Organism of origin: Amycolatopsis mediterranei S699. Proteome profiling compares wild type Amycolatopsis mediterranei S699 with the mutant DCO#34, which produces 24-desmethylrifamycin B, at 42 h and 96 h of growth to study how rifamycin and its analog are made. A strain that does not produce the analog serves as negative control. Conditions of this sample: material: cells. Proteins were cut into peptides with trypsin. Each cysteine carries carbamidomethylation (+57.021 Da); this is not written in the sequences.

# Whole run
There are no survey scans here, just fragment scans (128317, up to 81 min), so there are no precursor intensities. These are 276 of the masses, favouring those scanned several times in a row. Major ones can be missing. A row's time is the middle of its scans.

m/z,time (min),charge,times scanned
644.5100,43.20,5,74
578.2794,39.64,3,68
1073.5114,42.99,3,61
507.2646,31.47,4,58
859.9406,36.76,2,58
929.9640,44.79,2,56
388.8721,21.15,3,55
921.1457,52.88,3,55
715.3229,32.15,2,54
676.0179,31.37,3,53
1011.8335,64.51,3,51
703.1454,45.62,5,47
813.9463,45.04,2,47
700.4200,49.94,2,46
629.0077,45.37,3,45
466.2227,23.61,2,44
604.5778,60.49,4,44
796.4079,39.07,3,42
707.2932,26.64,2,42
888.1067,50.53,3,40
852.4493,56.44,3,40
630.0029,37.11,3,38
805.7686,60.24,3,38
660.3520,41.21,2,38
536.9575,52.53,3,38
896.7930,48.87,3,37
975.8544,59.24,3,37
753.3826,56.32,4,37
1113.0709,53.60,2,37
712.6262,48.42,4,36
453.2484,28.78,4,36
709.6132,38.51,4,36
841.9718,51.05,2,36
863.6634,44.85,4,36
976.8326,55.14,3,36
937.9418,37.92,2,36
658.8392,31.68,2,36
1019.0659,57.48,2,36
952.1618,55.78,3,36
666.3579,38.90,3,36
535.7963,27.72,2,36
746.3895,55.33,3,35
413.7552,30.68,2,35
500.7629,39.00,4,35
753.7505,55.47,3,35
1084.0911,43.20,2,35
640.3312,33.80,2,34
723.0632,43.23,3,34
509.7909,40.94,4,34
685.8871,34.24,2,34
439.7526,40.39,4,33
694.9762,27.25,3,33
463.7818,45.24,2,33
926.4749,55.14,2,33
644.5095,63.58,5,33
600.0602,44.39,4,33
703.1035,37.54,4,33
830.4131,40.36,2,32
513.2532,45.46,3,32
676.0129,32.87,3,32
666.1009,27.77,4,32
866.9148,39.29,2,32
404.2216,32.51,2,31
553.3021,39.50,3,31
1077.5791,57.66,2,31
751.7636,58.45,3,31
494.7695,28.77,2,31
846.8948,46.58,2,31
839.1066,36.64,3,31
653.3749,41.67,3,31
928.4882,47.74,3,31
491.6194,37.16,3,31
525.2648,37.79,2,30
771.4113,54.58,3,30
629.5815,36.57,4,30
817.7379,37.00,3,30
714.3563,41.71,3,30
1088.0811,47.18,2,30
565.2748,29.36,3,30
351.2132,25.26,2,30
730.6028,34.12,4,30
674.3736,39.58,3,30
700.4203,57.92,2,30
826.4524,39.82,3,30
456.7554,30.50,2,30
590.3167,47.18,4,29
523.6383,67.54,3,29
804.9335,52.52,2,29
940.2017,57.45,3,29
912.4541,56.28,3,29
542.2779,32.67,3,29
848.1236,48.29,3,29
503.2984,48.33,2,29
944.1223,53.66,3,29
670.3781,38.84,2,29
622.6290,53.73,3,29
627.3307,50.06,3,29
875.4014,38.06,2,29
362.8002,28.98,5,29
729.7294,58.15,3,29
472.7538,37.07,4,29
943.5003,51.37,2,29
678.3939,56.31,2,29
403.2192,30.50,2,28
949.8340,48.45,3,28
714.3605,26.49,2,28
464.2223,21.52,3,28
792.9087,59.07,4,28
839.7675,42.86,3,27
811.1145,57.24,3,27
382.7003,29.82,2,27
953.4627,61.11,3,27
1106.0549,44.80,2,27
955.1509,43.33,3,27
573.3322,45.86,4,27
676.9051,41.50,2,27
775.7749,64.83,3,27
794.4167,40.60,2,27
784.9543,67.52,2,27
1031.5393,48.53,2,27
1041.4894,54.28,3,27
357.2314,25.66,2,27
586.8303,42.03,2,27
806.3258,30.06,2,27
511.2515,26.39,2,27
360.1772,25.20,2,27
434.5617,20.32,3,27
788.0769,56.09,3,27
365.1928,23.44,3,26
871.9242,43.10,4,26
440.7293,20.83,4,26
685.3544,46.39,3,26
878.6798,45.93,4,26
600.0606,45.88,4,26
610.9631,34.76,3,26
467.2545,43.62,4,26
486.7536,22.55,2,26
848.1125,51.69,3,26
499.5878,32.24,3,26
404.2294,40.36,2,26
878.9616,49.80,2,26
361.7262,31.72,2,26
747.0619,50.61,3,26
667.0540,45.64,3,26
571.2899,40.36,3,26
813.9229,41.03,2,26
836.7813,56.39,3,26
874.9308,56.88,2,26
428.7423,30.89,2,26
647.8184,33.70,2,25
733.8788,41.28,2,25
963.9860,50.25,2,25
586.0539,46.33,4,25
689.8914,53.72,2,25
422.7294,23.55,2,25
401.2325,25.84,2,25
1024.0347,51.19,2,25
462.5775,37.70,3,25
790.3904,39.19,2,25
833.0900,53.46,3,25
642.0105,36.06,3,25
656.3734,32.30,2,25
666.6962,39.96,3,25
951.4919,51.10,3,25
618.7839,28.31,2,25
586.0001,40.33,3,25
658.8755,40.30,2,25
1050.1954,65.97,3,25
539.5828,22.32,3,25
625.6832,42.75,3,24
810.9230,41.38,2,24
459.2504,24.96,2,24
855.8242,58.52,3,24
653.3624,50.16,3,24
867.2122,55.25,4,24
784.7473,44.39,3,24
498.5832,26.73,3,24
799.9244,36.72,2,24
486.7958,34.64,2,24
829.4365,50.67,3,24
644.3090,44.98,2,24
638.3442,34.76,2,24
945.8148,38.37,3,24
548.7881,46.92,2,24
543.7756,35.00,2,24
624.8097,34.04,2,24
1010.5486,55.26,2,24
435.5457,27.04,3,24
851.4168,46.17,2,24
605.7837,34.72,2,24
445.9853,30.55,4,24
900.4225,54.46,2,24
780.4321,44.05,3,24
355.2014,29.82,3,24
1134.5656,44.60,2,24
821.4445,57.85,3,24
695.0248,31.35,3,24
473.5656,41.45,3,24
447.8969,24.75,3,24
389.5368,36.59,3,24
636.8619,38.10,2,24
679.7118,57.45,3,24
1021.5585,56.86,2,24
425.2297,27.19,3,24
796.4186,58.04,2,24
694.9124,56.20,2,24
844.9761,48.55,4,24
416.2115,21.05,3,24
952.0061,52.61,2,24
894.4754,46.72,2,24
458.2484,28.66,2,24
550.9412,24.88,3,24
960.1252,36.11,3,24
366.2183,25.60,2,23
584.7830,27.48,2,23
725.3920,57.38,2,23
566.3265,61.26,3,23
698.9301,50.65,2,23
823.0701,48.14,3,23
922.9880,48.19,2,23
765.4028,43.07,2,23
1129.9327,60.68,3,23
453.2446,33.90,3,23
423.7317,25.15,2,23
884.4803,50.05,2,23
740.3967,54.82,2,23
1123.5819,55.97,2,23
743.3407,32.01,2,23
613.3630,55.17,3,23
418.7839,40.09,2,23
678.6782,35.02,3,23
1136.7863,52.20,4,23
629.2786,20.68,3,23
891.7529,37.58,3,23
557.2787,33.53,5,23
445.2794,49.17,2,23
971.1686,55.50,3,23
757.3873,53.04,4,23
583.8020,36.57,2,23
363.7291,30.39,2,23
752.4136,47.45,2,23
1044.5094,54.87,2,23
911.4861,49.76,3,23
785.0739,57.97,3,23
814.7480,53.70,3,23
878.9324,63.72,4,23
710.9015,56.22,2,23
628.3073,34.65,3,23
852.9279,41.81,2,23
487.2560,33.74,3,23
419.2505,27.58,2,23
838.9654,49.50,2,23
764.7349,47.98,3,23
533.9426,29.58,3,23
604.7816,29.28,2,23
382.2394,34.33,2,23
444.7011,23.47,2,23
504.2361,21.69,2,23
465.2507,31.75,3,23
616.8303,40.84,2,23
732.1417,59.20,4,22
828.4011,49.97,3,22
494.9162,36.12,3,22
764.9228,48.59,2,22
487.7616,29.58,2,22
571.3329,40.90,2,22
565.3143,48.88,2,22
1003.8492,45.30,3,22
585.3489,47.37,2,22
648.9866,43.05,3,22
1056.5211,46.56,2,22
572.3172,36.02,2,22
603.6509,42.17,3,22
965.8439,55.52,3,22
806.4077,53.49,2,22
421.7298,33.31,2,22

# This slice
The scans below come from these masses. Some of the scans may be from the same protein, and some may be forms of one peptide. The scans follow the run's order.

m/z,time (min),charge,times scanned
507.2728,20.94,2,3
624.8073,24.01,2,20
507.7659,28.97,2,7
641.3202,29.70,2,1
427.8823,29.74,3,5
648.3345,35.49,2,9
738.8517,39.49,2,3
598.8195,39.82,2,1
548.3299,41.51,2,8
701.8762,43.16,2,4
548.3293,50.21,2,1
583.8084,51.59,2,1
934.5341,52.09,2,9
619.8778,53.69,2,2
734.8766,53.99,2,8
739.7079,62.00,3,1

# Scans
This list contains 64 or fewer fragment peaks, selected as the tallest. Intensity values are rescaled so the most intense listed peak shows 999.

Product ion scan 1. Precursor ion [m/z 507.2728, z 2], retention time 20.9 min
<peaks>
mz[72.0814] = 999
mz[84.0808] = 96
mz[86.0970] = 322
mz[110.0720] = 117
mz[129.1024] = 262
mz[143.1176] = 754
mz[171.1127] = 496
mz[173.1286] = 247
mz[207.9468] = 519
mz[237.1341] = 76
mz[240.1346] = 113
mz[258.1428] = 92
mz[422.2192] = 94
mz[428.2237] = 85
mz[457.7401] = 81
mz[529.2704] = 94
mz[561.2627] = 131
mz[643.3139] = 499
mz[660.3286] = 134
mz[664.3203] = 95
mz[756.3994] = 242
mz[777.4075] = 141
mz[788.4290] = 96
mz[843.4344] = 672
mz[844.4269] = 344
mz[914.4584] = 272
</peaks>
Interpreted peaks:
72.0814: imm. V
84.0808: imm. K-NH3
86.0970: imm. L/I
110.0720: imm. H
129.1024: y(1)-H2O
143.1176: a(2)
171.1127: b(2)
240.1346: b(3)-H2O
258.1428: b(3)
422.2192: y(8) 2+
428.2237: y(4)
457.7401: y(9) 2+
529.2704: y(5)
643.3139: y(6)
756.3994: y(7)
843.4344: y(8)
914.4584: y(9)
Ranked matches:
#1 VASINTSGHK 99%
Source protein: Glutamate decarboxylase (RAM_45505, A0A9R0P761)

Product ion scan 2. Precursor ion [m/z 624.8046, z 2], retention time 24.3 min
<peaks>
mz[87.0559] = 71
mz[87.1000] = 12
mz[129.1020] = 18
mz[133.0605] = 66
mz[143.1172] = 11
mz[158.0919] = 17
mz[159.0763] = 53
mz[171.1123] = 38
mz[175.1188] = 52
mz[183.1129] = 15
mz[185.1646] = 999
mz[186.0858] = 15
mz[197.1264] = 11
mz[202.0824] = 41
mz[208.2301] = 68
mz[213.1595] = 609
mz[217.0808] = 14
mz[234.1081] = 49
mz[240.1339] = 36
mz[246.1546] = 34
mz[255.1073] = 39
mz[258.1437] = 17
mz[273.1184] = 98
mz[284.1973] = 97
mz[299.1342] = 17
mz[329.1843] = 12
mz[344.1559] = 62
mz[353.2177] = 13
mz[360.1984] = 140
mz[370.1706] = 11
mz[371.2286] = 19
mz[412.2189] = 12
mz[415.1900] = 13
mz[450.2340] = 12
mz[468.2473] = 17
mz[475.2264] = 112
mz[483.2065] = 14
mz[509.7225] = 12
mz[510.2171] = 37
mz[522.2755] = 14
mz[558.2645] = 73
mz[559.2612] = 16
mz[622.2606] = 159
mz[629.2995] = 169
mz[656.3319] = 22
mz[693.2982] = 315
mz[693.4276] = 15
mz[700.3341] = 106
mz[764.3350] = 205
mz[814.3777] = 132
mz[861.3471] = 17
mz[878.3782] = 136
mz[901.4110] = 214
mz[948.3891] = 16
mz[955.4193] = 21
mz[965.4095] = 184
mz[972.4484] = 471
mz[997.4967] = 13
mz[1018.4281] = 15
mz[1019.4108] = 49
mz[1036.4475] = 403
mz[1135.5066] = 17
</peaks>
Interpreted peaks:
87.0559: imm. N
143.1172: internal VA-CO
158.0919: y(1)-NH3
159.0763: internal AS
171.1123: internal VA
175.1188: y(1)
185.1646: a(2)
186.0858: internal NA
202.0824: internal SN
213.1595: b(2)
240.1339: internal VAS-H2O
246.1546: y(2)
255.1073: internal ASN-H2O
258.1437: internal VAS
273.1184: internal ASN
284.1973: b(3)
344.1559: internal ASNA
353.2177: b(4)-H2O
360.1984: y(3)
371.2286: b(4)
468.2473: b(5)-NH3
475.2264: y(4)
483.2065: y(9) 2+
509.7225: y(10)-H2O 2+
510.2171: y(10)-NH3 2+
558.2645: y(5)-CH4SO
559.2612: y(11)-H2O 2+
622.2606: y(5)
629.2995: y(6)-CH4SO
693.2982: y(6)
700.3341: y(7)-CH4SO
764.3350: y(7)
814.3777: y(8)-CH4SO
861.3471: y(8)-NH3
878.3782: y(8)
901.4110: y(9)-CH4SO
948.3891: y(9)-NH3
965.4095: y(9)
972.4484: y(10)-CH4SO
1018.4281: y(10)-H2O
1019.4108: y(10)-NH3
1036.4475: y(10)
1135.5066: y(11)
Ranked matches:
#1 LVASNAAM[Oxidation]DNAR 99%
Source protein: Acyl-CoA dehydrogenase (RAM_40710, A0A9R0P5G8)

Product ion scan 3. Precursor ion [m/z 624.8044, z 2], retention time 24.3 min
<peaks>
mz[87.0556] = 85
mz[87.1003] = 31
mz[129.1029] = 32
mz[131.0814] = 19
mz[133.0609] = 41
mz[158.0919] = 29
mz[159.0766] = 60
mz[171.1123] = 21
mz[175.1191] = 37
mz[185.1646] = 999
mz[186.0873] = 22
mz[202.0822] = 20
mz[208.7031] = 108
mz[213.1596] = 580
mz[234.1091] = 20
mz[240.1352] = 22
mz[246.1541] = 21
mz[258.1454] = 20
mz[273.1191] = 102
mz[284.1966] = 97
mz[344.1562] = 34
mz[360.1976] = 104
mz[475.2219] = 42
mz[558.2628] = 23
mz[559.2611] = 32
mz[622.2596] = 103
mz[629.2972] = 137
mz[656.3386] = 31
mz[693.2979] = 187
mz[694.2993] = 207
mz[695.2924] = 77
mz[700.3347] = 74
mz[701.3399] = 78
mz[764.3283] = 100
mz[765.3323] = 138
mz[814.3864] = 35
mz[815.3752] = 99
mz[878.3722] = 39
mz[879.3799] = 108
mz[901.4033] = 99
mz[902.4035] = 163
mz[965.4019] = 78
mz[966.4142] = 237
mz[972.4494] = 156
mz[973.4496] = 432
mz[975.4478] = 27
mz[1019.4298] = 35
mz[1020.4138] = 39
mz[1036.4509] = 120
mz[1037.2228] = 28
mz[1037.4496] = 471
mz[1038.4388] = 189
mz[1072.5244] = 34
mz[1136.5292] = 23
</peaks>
The same precursor as scan 2 and at about the same time. Shared peaks include scan 2's y(3), y(4), y(5), y(6), y(7), y(8), y(9) and y(10).
Interpreted peaks:
87.0556: imm. N
131.0814: internal AS-CO
158.0919: y(1)-NH3
159.0766: internal AS
171.1123: internal VA
175.1191: y(1)
185.1646: a(2)
186.0873: internal NA
202.0822: internal SN
213.1596: b(2)
240.1352: internal VAS-H2O
246.1541: y(2)
258.1454: internal VAS
273.1191: internal ASN
284.1966: b(3)
344.1562: internal ASNA
360.1976: y(3)
475.2219: y(4)
558.2628: y(5)-CH4SO
559.2611: y(11)-H2O 2+
622.2596: y(5)
629.2972: y(6)-CH4SO
693.2979: y(6)
700.3347: y(7)-CH4SO
764.3283: y(7)
878.3722: y(8)
901.4033: y(9)-CH4SO
965.4019: y(9)
972.4494: y(10)-CH4SO
1019.4298: y(10)-NH3
1036.4509: y(10)
Ranked matches:
#1 LVASNAAM[Oxidation]DNAR 99%
Source protein: Acyl-CoA dehydrogenase (RAM_40710, A0A9R0P5G8)

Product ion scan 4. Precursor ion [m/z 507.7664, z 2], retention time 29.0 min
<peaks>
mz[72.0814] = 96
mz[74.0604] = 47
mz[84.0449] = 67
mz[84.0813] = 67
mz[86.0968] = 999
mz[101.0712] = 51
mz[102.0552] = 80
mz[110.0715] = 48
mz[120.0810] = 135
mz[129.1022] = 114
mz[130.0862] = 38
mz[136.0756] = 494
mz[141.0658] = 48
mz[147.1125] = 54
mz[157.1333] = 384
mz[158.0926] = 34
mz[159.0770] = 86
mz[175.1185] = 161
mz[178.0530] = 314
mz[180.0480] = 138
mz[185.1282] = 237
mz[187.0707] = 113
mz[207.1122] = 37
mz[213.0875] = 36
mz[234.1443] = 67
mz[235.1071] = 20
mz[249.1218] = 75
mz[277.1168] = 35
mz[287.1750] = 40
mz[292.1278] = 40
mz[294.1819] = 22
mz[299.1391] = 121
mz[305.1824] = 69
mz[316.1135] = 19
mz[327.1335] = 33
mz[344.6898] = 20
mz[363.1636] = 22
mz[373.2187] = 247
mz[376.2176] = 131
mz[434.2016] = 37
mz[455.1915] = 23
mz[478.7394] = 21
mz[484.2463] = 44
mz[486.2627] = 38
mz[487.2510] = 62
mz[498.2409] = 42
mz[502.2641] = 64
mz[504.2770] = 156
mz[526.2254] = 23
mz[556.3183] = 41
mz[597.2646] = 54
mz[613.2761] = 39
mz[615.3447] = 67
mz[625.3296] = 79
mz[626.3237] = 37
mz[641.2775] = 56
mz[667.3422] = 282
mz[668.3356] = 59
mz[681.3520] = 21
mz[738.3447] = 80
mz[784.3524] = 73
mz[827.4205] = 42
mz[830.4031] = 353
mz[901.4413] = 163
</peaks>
Interpreted peaks:
84.0449: imm. Q-NH3
84.0813: imm. K-NH3
86.0968: imm. L/I
101.0712: imm. Q
129.1022: y(1)-H2O
130.0862: y(1)-NH3
136.0756: imm. Y
141.0658: internal AS-H2O
147.1125: y(1)
157.1333: a(2)
159.0770: internal AS
185.1282: b(2)
207.1122: internal AY-CO
234.1443: y(2)
235.1071: internal AY
292.1278: internal YQ
299.1391: internal YY-CO
305.1824: y(3)
327.1335: internal YY
363.1636: internal YQA
376.2176: y(4)
434.2016: internal YQAA
455.1915: internal YYQ
486.2627: y(5)-H2O
487.2510: y(5)-NH3
504.2770: y(5)
526.2254: internal AYYQ
667.3422: y(6)
830.4031: y(7)
901.4413: y(8)
Ranked matches:
#1 LAYYQAASK 99%
Source protein: Acyl-CoA dehydrogenase (RAM_40710, A0A9R0P5G8)

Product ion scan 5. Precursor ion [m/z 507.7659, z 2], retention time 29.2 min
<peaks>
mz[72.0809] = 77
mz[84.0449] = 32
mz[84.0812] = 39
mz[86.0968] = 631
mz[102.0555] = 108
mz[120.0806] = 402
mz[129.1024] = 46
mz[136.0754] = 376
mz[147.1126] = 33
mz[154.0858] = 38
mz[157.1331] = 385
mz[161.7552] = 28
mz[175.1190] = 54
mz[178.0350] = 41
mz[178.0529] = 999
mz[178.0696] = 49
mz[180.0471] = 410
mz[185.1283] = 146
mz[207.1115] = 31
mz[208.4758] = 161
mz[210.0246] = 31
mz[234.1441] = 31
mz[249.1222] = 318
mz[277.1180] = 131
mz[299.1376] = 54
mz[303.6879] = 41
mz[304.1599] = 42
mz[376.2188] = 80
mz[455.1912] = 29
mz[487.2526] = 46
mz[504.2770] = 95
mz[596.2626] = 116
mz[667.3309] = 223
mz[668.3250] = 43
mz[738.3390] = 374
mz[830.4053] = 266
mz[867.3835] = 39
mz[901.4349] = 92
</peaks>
Same precursor as scan 4 and at about the same time. Shared peaks include scan 4's b(2), y(1), y(2), y(4), y(5), y(7) and y(8).
Interpreted peaks:
84.0449: imm. Q-NH3
84.0812: imm. K-NH3
86.0968: imm. L/I
129.1024: y(1)-H2O
136.0754: imm. Y
147.1126: y(1)
157.1331: a(2)
185.1283: b(2)
234.1441: y(2)
376.2188: y(4)
455.1912: internal YYQ
487.2526: y(5)-NH3
504.2770: y(5)
830.4053: y(7)
901.4349: y(8)
Ranked matches:
#1 LAYYQAASK 99%
Source protein: Acyl-CoA dehydrogenase (RAM_40710, A0A9R0P5G8)

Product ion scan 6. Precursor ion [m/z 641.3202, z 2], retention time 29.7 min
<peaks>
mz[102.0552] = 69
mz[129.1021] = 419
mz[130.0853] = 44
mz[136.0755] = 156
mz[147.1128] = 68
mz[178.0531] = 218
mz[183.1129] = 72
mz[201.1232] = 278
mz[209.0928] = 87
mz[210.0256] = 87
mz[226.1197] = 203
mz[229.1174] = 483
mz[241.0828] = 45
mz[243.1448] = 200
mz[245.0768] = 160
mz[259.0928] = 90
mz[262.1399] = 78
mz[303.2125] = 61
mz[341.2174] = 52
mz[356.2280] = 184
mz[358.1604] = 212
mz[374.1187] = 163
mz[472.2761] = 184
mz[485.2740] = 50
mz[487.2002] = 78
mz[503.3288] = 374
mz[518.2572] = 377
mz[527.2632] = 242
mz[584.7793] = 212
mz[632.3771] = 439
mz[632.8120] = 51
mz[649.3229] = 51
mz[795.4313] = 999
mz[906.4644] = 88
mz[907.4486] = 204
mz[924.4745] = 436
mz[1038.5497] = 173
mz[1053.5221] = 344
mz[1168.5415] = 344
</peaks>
Interpreted peaks:
102.0552: imm. E
129.1021: y(1)-H2O
130.0853: y(1)-NH3
136.0755: imm. Y
147.1128: y(1)
201.1232: a(2)
229.1174: b(2)
241.0828: internal EE-H2O
245.0768: internal DE
259.0928: internal EE
303.2125: y(2)
358.1604: b(3)
374.1187: internal DEE
487.2002: b(4)
503.3288: y(4)
518.2572: y(8)-H2O 2+
527.2632: y(8) 2+
584.7793: y(9) 2+
632.3771: y(5)
632.8120: parent-NH3 2+
795.4313: y(6)
906.4644: y(7)-H2O
907.4486: y(7)-NH3
924.4745: y(7)
1053.5221: y(8)
1168.5415: y(9)
Ranked matches:
#1 LDEEYESLRK 99%
Source protein: Acyl-CoA dehydrogenase (RAM_40710, A0A9R0P5G8)

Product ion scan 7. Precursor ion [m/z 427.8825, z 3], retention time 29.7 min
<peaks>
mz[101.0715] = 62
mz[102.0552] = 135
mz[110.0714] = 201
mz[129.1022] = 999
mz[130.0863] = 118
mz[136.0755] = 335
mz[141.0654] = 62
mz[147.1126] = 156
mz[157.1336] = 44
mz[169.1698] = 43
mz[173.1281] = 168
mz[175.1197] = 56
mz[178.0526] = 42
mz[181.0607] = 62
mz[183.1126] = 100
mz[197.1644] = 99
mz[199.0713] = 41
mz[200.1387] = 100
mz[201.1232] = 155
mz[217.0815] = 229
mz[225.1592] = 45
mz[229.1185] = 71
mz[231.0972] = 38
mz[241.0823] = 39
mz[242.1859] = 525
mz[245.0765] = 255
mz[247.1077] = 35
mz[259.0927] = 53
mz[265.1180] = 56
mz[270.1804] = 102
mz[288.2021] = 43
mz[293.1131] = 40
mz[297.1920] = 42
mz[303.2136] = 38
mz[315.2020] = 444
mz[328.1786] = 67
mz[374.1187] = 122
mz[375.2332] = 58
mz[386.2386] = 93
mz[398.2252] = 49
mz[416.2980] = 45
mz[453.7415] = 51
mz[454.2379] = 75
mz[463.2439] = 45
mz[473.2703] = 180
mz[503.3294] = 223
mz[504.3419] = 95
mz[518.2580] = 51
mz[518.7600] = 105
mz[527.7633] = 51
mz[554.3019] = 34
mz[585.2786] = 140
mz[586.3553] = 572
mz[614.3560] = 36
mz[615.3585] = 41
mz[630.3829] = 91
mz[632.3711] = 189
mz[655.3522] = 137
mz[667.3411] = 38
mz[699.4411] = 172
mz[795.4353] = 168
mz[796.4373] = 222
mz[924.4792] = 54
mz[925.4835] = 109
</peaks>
Same neutral mass as scan 6, in a different charge state and at about the same time. Shared peaks include that scan's b(2), y(1), y(2), y(4), y(5), y(6) and y(7).
Interpreted peaks:
102.0552: imm. E
129.1022: y(1)-H2O
130.0863: y(1)-NH3
136.0755: imm. Y
147.1126: y(1)
200.1387: y(3)-NH3 2+
201.1232: a(2)
229.1185: b(2)
303.2136: y(2)
374.1187: internal DEE
398.2252: y(6) 2+
416.2980: y(3)
453.7415: y(7)-H2O 2+
503.3294: y(4)
518.2580: y(8)-H2O 2+
614.3560: y(5)-H2O
632.3711: y(5)
795.4353: y(6)
924.4792: y(7)
Ranked matches:
#1 LDEEYESLRK 99%
Source protein: Acyl-CoA dehydrogenase (RAM_40710, A0A9R0P5G8)

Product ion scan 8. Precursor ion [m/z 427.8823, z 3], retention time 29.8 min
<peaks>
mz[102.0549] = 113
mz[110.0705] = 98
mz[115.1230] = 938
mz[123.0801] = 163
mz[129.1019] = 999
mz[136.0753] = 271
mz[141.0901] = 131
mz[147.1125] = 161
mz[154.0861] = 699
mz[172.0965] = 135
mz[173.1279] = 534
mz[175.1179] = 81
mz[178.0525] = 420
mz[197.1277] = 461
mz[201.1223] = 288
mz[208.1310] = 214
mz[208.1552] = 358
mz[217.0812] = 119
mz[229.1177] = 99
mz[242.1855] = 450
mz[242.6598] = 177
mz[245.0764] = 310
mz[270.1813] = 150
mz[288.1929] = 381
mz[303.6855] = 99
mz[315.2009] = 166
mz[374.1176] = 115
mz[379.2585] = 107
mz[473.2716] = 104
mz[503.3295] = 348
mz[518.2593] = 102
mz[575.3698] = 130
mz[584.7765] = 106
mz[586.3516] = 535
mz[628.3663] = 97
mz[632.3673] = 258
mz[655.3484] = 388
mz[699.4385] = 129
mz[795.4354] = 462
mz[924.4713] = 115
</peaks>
The same precursor as scan 7 and at about the same time. Recurring here: scan 7's b(2), y(1), y(4), y(5), y(6) and y(7).
Interpreted peaks:
102.0549: imm. E
129.1019: y(1)-H2O
136.0753: imm. Y
147.1125: y(1)
201.1223: a(2)
229.1177: b(2)
374.1176: internal DEE
503.3295: y(4)
518.2593: y(8)-H2O 2+
584.7765: y(9) 2+
632.3673: y(5)
795.4354: y(6)
924.4713: y(7)
Ranked matches:
#1 LDEEYESLRK 99%
Source protein: Acyl-CoA dehydrogenase (RAM_40710, A0A9R0P5G8)

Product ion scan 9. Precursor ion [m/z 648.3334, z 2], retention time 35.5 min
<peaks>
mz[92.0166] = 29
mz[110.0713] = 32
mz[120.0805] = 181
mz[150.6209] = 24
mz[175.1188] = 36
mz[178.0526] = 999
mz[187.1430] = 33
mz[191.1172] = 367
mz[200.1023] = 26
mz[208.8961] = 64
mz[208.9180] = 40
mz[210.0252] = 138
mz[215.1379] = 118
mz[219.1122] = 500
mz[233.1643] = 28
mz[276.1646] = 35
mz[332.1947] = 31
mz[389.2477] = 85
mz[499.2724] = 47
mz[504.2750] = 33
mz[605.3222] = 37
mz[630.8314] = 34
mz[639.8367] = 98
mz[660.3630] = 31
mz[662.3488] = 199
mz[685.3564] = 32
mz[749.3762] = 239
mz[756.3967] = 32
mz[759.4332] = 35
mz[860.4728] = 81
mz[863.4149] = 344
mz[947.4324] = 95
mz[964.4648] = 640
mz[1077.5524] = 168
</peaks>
Interpreted peaks:
120.0805: imm. F
175.1188: y(1)
187.1430: internal IT-CO
191.1172: a(2)
215.1379: internal IT
219.1122: b(2)
276.1646: y(2)
332.1947: b(3)
389.2477: y(3)
504.2750: y(4)
605.3222: y(5)
662.3488: y(6)
749.3762: y(7)
863.4149: y(8)
947.4324: y(9)-NH3
964.4648: y(9)
1077.5524: y(10)
Ranked matches:
#1 AFITNSGTDITR 99%
Source protein: Acyl-CoA dehydrogenase (RAM_40710, A0A9R0P5G8)

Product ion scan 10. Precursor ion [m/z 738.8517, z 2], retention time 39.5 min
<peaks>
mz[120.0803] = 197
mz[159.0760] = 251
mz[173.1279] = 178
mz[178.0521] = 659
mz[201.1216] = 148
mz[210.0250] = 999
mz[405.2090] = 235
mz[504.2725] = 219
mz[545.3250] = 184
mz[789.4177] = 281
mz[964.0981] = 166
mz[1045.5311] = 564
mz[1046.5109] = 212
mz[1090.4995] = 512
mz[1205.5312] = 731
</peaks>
Interpreted peaks:
159.0760: b(2)
173.1279: internal SL-CO
201.1216: internal SL
405.2090: y(4)
504.2725: y(5)
789.4177: y(7)
1090.4995: y(10)
1205.5312: y(11)
Ranked matches:
#1 ASLDGDEWVVNGSK 90%
Source protein: Acyl-CoA dehydrogenase (RAM_40710, A0A9R0P5G8)

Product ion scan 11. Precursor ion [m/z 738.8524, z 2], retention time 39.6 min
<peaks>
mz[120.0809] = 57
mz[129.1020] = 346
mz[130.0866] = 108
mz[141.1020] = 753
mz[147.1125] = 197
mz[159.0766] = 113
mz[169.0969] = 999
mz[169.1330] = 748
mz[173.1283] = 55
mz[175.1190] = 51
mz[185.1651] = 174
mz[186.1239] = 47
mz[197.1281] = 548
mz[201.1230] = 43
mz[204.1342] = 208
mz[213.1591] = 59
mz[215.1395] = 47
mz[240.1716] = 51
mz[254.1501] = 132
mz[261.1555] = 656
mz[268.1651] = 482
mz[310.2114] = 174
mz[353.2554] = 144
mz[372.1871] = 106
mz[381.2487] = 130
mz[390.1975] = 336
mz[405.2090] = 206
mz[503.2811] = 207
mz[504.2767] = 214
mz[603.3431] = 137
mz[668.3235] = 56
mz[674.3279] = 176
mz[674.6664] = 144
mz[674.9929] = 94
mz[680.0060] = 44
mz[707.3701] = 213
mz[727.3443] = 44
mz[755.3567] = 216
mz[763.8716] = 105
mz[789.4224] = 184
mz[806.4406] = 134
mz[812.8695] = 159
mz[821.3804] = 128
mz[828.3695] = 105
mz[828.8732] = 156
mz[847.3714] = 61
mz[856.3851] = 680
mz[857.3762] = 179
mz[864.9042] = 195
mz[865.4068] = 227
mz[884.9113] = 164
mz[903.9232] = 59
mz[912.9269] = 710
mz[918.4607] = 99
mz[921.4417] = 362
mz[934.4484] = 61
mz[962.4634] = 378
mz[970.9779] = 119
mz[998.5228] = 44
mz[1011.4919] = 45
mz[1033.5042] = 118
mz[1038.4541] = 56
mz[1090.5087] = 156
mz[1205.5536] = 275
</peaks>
Same precursor as scan 10 and at about the same time. The peaks in common include that scan's b(2), y(4), y(5), y(7), y(10) and y(11).
Interpreted peaks:
129.1020: y(1)-H2O
130.0866: y(1)-NH3
147.1125: y(1)
159.0766: b(2)
254.1501: b(3)-H2O
405.2090: y(4)
504.2767: y(5)
603.3431: y(6)
789.4224: y(7)
918.4607: y(8)
1033.5042: y(9)
1090.5087: y(10)
1205.5536: y(11)
Ranked matches:
#1 ASLDGDEWVVNGSK 90%
Source protein: Acyl-CoA dehydrogenase (RAM_40710, A0A9R0P5G8)

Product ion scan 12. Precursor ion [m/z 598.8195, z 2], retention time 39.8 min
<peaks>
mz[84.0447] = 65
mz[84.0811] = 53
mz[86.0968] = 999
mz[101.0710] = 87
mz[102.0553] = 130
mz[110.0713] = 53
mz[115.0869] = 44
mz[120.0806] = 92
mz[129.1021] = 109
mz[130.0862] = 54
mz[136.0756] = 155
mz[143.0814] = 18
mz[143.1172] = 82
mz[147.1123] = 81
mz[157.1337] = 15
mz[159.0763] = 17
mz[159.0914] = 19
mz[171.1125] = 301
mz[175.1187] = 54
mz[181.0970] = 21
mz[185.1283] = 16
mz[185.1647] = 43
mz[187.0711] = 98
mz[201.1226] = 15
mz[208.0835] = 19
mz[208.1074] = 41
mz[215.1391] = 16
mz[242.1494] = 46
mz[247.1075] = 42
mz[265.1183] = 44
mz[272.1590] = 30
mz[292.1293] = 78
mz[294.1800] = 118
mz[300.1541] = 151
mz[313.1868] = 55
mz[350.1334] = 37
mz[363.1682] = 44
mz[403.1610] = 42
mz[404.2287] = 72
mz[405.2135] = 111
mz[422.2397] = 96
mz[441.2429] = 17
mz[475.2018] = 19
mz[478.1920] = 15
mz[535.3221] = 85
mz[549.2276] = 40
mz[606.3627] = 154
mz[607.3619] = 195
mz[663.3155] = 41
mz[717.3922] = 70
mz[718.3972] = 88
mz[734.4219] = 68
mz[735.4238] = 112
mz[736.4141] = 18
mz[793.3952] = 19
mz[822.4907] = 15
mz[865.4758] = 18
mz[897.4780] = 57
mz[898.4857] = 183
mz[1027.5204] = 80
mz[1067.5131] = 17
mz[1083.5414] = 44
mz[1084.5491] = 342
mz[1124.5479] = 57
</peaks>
Interpreted peaks:
84.0447: imm. E-H2O
84.0811: imm. K-NH3
86.0968: imm. L/I
101.0710: imm. Q
102.0553: imm. E
120.0806: imm. F
129.1021: y(1)-H2O
130.0862: y(1)-NH3
136.0756: imm. Y
143.1172: a(2)
147.1123: y(1)
157.1337: internal AI-CO
159.0763: internal GE-CO
171.1125: b(2)
185.1283: internal AI
187.0711: internal GE
242.1494: internal IQ
272.1590: a(3)
292.1293: internal YQ
294.1800: y(2)
300.1541: b(3)
313.1868: internal QAI
350.1334: internal GEY
363.1682: internal YQA
404.2287: y(3)-H2O
405.2135: y(3)-NH3
422.2397: y(3)
441.2429: internal QAIQ
478.1920: internal GEYQ
535.3221: y(4)
606.3627: y(5)
717.3922: y(6)-NH3
734.4219: y(6)
897.4780: y(7)
1083.5414: y(9)
Ranked matches:
#1 IGEYQAIQFK 99%
Source protein: Acyl-CoA dehydrogenase (RAM_40710, A0A9R0P5G8)

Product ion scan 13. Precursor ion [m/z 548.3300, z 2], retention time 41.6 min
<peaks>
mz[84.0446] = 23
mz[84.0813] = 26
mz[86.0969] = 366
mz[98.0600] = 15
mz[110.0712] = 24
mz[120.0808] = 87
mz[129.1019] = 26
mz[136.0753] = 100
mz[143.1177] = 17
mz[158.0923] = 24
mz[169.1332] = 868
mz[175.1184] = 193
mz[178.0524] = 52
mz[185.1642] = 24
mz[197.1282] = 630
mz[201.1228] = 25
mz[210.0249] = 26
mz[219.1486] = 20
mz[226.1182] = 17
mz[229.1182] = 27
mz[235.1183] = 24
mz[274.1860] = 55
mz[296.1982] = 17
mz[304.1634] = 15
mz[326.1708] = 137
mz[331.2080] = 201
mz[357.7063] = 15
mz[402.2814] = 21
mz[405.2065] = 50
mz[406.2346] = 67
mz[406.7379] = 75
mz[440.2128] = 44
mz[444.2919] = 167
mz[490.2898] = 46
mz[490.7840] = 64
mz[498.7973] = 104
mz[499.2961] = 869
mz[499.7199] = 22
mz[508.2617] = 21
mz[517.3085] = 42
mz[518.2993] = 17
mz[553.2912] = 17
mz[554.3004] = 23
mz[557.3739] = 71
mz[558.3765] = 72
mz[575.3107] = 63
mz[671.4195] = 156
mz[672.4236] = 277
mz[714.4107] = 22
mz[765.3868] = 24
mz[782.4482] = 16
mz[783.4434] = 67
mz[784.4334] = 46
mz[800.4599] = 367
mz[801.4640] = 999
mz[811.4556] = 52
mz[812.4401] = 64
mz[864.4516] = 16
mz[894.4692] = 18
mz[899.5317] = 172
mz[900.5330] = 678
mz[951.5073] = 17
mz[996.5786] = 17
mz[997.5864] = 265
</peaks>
Interpreted peaks:
84.0446: imm. E-H2O
86.0969: imm. L/I
158.0923: y(1)-NH3
169.1332: a(2)
175.1184: y(1)
197.1282: b(2)
201.1228: internal VE-CO
229.1182: internal VE
274.1860: y(2)
296.1982: b(3)
326.1708: internal PVE
331.2080: y(3)
440.2128: internal PVEN
444.2919: y(4)
498.7973: y(9) 2+
557.3739: y(5)
671.4195: y(6)
782.4482: y(7)-H2O
783.4434: y(7)-NH3
800.4599: y(7)
899.5317: y(8)
996.5786: y(9)
Ranked matches:
#1 VPVENLIGVR 99%
Source protein: Acyl-CoA dehydrogenase (RAM_40710, A0A9R0P5G8)

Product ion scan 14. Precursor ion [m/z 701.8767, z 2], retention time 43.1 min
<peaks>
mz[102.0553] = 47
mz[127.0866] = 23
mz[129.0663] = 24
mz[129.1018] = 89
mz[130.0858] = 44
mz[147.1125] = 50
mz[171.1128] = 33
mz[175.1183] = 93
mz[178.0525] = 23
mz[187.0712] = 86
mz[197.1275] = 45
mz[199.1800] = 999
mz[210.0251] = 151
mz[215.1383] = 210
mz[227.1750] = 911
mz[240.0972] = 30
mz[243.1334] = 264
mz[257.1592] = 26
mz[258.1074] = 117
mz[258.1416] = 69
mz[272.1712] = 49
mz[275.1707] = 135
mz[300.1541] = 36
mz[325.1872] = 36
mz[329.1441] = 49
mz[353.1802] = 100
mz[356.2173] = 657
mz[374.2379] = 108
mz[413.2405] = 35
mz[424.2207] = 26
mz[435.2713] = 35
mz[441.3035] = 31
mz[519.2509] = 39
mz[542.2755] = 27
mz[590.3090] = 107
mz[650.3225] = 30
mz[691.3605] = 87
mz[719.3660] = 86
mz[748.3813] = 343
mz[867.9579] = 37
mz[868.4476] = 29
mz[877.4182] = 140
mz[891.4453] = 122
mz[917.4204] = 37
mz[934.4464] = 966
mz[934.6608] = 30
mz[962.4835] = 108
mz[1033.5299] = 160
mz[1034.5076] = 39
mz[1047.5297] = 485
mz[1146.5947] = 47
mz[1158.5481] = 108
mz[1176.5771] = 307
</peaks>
Interpreted peaks:
102.0553: imm. E
129.1018: y(1)-H2O
130.0858: y(1)-NH3
147.1125: y(1)
171.1128: internal IG
187.0712: internal GE
199.1800: a(2)
215.1383: internal LE-CO
227.1750: b(2)
243.1334: internal LE
257.1592: y(2)-H2O
258.1416: y(2)-NH3
275.1707: y(2)
300.1541: internal EIG
356.2173: b(3)
374.2379: y(3)
413.2405: internal LEIG
590.3090: y(5)
691.3605: y(6)
748.3813: y(7)
877.4182: y(8)
917.4204: y(9)-NH3
934.4464: y(9)
1047.5297: y(10)
1176.5771: y(11)
Ranked matches:
#1 ILEIGEGTSEVQK 99%
Source protein: Acyl-CoA dehydrogenase (RAM_40710, A0A9R0P5G8)
Likely co-fragmented peptide: EQIAATASISAADR (2+, m/z 702.37): y(1) 175.1183, b(2) 258.1074, y(5) 519.2509, y(7) 719.3660, y(9) 891.4453, y(10) 962.4835, y(11) 1033.5299

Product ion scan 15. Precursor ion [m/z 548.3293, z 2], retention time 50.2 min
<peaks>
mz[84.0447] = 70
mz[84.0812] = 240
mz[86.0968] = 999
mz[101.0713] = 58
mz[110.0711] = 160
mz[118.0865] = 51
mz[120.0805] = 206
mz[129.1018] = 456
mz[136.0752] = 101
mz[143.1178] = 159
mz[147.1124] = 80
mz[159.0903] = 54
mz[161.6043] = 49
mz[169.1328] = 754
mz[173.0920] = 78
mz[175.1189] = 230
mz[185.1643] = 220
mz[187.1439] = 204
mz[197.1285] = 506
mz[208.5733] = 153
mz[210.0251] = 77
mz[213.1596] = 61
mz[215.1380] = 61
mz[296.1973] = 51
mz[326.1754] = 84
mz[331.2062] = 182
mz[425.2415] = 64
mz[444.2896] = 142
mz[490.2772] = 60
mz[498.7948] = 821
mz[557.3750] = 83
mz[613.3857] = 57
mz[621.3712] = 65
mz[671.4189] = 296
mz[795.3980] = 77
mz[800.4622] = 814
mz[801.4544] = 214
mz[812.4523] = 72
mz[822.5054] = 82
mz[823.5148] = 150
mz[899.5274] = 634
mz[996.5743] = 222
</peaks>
Same precursor as scan 13, but 9 min later. The peaks in common include that scan's y(3), y(4), y(5), y(6), y(7), y(8), y(9) and y(9) 2+.
Interpreted peaks:
84.0447: imm. E-H2O
86.0968: imm. L/I
169.1328: a(2)
175.1189: y(1)
197.1285: b(2)
296.1973: b(3)
331.2062: y(3)
425.2415: b(4)
444.2896: y(4)
490.2772: y(9)-NH3 2+
498.7948: y(9) 2+
557.3750: y(5)
671.4189: y(6)
800.4622: y(7)
899.5274: y(8)
996.5743: y(9)
Ranked matches:
#1 VPVENLIGVR 99%
Source protein: Acyl-CoA dehydrogenase (RAM_40710, A0A9R0P5G8)

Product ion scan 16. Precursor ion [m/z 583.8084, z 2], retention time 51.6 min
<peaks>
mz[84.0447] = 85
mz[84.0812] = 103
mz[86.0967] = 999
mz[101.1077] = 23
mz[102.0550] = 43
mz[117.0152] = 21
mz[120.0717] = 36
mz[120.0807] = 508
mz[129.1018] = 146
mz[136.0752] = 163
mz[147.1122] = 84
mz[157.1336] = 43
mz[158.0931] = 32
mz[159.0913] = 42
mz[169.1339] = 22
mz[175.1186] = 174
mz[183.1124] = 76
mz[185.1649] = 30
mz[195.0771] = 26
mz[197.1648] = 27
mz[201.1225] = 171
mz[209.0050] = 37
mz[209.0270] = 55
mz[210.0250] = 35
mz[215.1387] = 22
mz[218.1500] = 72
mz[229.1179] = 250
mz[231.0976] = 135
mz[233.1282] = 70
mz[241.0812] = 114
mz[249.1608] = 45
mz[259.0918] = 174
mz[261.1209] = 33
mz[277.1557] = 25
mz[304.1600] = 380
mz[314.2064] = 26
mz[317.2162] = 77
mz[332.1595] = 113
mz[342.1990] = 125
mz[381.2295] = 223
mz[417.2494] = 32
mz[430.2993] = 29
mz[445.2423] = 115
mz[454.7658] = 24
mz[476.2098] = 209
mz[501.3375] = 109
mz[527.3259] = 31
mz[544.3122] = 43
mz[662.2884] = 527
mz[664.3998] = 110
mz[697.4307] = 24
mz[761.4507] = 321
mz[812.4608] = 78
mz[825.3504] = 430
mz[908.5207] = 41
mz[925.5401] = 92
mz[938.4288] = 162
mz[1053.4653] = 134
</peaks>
Interpreted peaks:
84.0447: imm. E-H2O
84.0812: imm. K-NH3
86.0967: imm. L/I
101.1077: imm. K
102.0550: a(1)
120.0807: imm. F
129.1018: y(1)-H2O
136.0752: imm. Y
147.1122: y(1)
201.1225: y(2)-NH3
218.1500: y(2)
231.0976: a(2)
233.1282: internal PY-CO
241.0812: b(2)-H2O
259.0918: b(2)
261.1209: internal PY
317.2162: y(3)
332.1595: internal PYA
381.2295: y(7) 2+
430.2993: y(4)
445.2423: internal PYAI
454.7658: y(8) 2+
501.3375: y(5)
544.3122: internal PYAIV
664.3998: y(6)
761.4507: y(7)
908.5207: y(8)
Ranked matches:
#1 EEFPYAIVAK 99%
Source protein: Acyl-CoA dehydrogenase (RAM_40710, A0A9R0P5G8)
Likely co-fragmented peptide: LDIYWGDER (2+, m/z 583.78): y(1) 175.1186, b(2) 229.1179, y(2) 304.1600, b(3) 342.1990, y(4) 476.2098, y(5) 662.2884, y(6) 825.3504, y(7) 938.4288, y(8) 1053.4653

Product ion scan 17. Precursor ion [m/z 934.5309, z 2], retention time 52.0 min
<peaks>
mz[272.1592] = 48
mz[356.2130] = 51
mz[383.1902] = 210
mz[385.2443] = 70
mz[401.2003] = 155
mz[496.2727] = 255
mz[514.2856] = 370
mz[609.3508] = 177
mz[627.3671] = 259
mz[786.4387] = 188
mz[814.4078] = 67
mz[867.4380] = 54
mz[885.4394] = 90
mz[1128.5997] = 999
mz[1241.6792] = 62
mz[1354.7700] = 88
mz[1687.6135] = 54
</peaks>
Interpreted peaks:
272.1592: internal ISA
383.1902: b(4)-H2O
385.2443: internal ISAI
401.2003: b(4)
496.2727: b(5)-H2O
514.2856: b(5)
609.3508: b(6)-H2O
627.3671: b(6)
786.4387: y(8)
1128.5997: y(12)
1241.6792: y(13)
1354.7700: y(14)
Ranked matches:
#1 EISAILIPSGTPGFAVAPK 90%
Source protein: Acyl-CoA dehydrogenase (RAM_40710, A0A9R0P5G8)

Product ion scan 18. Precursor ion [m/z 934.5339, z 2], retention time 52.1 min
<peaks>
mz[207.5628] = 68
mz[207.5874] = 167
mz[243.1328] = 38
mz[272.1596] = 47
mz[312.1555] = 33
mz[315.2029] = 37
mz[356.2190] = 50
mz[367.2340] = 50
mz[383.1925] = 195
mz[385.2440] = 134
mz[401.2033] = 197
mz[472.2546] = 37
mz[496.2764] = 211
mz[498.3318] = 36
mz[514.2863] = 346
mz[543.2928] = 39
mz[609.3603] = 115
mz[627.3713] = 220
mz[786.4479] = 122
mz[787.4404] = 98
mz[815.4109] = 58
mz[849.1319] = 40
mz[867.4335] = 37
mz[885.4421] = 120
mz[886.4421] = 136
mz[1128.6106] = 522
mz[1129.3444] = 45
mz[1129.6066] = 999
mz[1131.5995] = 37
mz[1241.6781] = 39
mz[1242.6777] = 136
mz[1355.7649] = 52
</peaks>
Same precursor as scan 17 and at about the same time. Shared peaks include that scan's b(4), b(5), b(6), y(8), y(12) and y(13).
Interpreted peaks:
243.1328: b(2)
272.1596: internal ISA
312.1555: b(3)-H2O
315.2029: y(3)
383.1925: b(4)-H2O
385.2440: internal ISAI
401.2033: b(4)
472.2546: internal PGFAV
496.2764: b(5)-H2O
514.2863: b(5)
543.2928: internal PGFAVA
609.3603: b(6)-H2O
627.3713: b(6)
786.4479: y(8)
1128.6106: y(12)
1241.6781: y(13)
Ranked matches:
#1 EISAILIPSGTPGFAVAPK 90%
Source protein: Acyl-CoA dehydrogenase (RAM_40710, A0A9R0P5G8)

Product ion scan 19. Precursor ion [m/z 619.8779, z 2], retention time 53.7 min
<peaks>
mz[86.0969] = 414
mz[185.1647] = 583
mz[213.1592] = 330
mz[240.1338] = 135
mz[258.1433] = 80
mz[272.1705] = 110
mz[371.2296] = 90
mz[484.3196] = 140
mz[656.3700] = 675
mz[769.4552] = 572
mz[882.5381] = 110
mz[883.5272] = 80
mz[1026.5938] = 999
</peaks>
Interpreted peaks:
86.0969: imm. L/I
185.1647: a(2)
213.1592: b(2)
240.1338: internal LGS-H2O
258.1433: internal LGS
272.1705: y(2)
371.2296: internal LGSL
484.3196: y(4)
656.3700: y(6)
769.4552: y(7)
882.5381: y(8)
1026.5938: y(10)
Ranked matches:
#1 VLGSLLGDLVPR 99%
Source protein: Oxidoreductase (RAM_23595, A0A9R0U9V9)

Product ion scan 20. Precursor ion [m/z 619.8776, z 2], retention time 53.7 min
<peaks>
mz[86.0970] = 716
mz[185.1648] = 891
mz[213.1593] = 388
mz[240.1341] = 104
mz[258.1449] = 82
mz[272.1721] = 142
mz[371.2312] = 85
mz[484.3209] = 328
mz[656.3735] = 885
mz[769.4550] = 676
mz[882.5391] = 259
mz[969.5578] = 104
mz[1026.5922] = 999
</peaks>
Same precursor as scan 19 and at about the same time. The peaks in common include scan 19's b(2), y(2), y(4), y(6), y(7), y(8) and y(10).
Interpreted peaks:
86.0970: imm. L/I
185.1648: a(2)
213.1593: b(2)
240.1341: internal LGS-H2O
258.1449: internal LGS
272.1721: y(2)
371.2312: internal LGSL
484.3209: y(4)
656.3735: y(6)
769.4550: y(7)
882.5391: y(8)
1026.5922: y(10)
Ranked matches:
#1 VLGSLLGDLVPR 99%
Source protein: Oxidoreductase (RAM_23595, A0A9R0U9V9)

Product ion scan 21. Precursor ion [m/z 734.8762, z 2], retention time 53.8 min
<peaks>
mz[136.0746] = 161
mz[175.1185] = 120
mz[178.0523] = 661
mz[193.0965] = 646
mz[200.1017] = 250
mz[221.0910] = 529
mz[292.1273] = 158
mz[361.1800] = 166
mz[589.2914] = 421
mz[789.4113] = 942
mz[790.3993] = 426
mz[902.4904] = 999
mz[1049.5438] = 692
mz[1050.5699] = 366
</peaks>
Interpreted peaks:
136.0746: imm. Y
175.1185: y(1)
193.0965: a(2)
200.1017: internal AQ
221.0910: b(2)
292.1273: b(3)
361.1800: y(3)
589.2914: y(5)
789.4113: y(7)
902.4904: y(8)
1049.5438: y(9)
Ranked matches:
#1 GYAQFLSILDEGR 99%
Source protein: Acyl-CoA dehydrogenase (RAM_40710, A0A9R0P5G8)

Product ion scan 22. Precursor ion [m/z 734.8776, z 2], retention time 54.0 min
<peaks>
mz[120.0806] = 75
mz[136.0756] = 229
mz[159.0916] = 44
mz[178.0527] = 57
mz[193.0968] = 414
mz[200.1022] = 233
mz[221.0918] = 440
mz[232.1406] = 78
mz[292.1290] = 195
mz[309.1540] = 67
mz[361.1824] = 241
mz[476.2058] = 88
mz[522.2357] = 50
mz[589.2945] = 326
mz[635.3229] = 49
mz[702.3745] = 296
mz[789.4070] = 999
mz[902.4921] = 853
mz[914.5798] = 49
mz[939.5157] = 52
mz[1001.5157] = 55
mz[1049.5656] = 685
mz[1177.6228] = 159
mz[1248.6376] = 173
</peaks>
Same precursor as scan 21 and at about the same time. Recurring here: that scan's b(2), b(3), y(3), y(5), y(7), y(8) and y(9).
Interpreted peaks:
120.0806: imm. F
136.0756: imm. Y
193.0968: a(2)
200.1022: internal AQ
221.0918: b(2)
232.1406: y(2)
292.1290: b(3)
361.1824: y(3)
476.2058: y(4)
589.2945: y(5)
702.3745: y(6)
789.4070: y(7)
902.4921: y(8)
1049.5656: y(9)
1177.6228: y(10)
1248.6376: y(11)
Ranked matches:
#1 GYAQFLSILDEGR 99%
Source protein: Acyl-CoA dehydrogenase (RAM_40710, A0A9R0P5G8)

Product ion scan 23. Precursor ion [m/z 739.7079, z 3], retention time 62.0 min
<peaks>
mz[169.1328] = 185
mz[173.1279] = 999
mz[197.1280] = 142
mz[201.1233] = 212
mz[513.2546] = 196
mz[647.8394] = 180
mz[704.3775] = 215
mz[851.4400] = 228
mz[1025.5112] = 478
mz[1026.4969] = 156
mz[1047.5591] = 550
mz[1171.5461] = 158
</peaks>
Interpreted peaks:
169.1328: internal PV-CO
173.1279: a(2)
197.1280: internal PV
201.1233: b(2)
851.4400: y(7)
1047.5591: y(9)
Ranked matches:
#1 TVEDFAHAEVAPVIGELYEK 60%
Source protein: Acyl-CoA dehydrogenase (RAM_40710, A0A9R0P5G8), if the peptide is right

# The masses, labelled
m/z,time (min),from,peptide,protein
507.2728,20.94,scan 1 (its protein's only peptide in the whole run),VASINTSGHK,Glutamate decarboxylase (A0A9R0P761) (rests on one peptide)
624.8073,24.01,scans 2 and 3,LVASNAAM[Oxidation]DNAR,Acyl-CoA dehydrogenase (A0A9R0P5G8)
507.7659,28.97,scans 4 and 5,LAYYQAASK,Acyl-CoA dehydrogenase (A0A9R0P5G8)
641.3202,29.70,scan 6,LDEEYESLRK,Acyl-CoA dehydrogenase (A0A9R0P5G8)
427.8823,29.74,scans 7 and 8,LDEEYESLRK,Acyl-CoA dehydrogenase (A0A9R0P5G8)
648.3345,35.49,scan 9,AFITNSGTDITR,Acyl-CoA dehydrogenase (A0A9R0P5G8)
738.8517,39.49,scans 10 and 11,ASLDGDEWVVNGSK,Acyl-CoA dehydrogenase (A0A9R0P5G8)
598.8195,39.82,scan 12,IGEYQAIQFK,Acyl-CoA dehydrogenase (A0A9R0P5G8)
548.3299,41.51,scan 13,VPVENLIGVR,Acyl-CoA dehydrogenase (A0A9R0P5G8)
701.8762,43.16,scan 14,ILEIGEGTSEVQK,Acyl-CoA dehydrogenase (A0A9R0P5G8)
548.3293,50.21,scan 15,VPVENLIGVR,Acyl-CoA dehydrogenase (A0A9R0P5G8)
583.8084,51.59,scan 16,EEFPYAIVAK,Acyl-CoA dehydrogenase (A0A9R0P5G8)
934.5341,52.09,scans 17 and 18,EISAILIPSGTPGFAVAPK,Acyl-CoA dehydrogenase (A0A9R0P5G8)
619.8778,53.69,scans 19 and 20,VLGSLLGDLVPR,Oxidoreductase (A0A9R0U9V9)
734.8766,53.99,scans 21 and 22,GYAQFLSILDEGR,Acyl-CoA dehydrogenase (A0A9R0P5G8)
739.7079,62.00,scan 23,TVEDFAHAEVAPVIGELYEK (uncertain),"Acyl-CoA dehydrogenase (A0A9R0P5G8), if the peptide is right"

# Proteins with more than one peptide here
- Scans 2, 3, 4, 5, 6, 7, 8, 9, 10, 11, 12, 13, 14, 15, 16, 17, 18, 21 and 22: 11 peptides of Acyl-CoA dehydrogenase (RAM_40710, A0A9R0P5G8). These scans cover residues 6-15, 36-45, 142-167, 184-202, 223-232, 235-247, 279-288, 301-309, 325-336 and 362-374 of its 384 residues. Scan 23 may belong here too.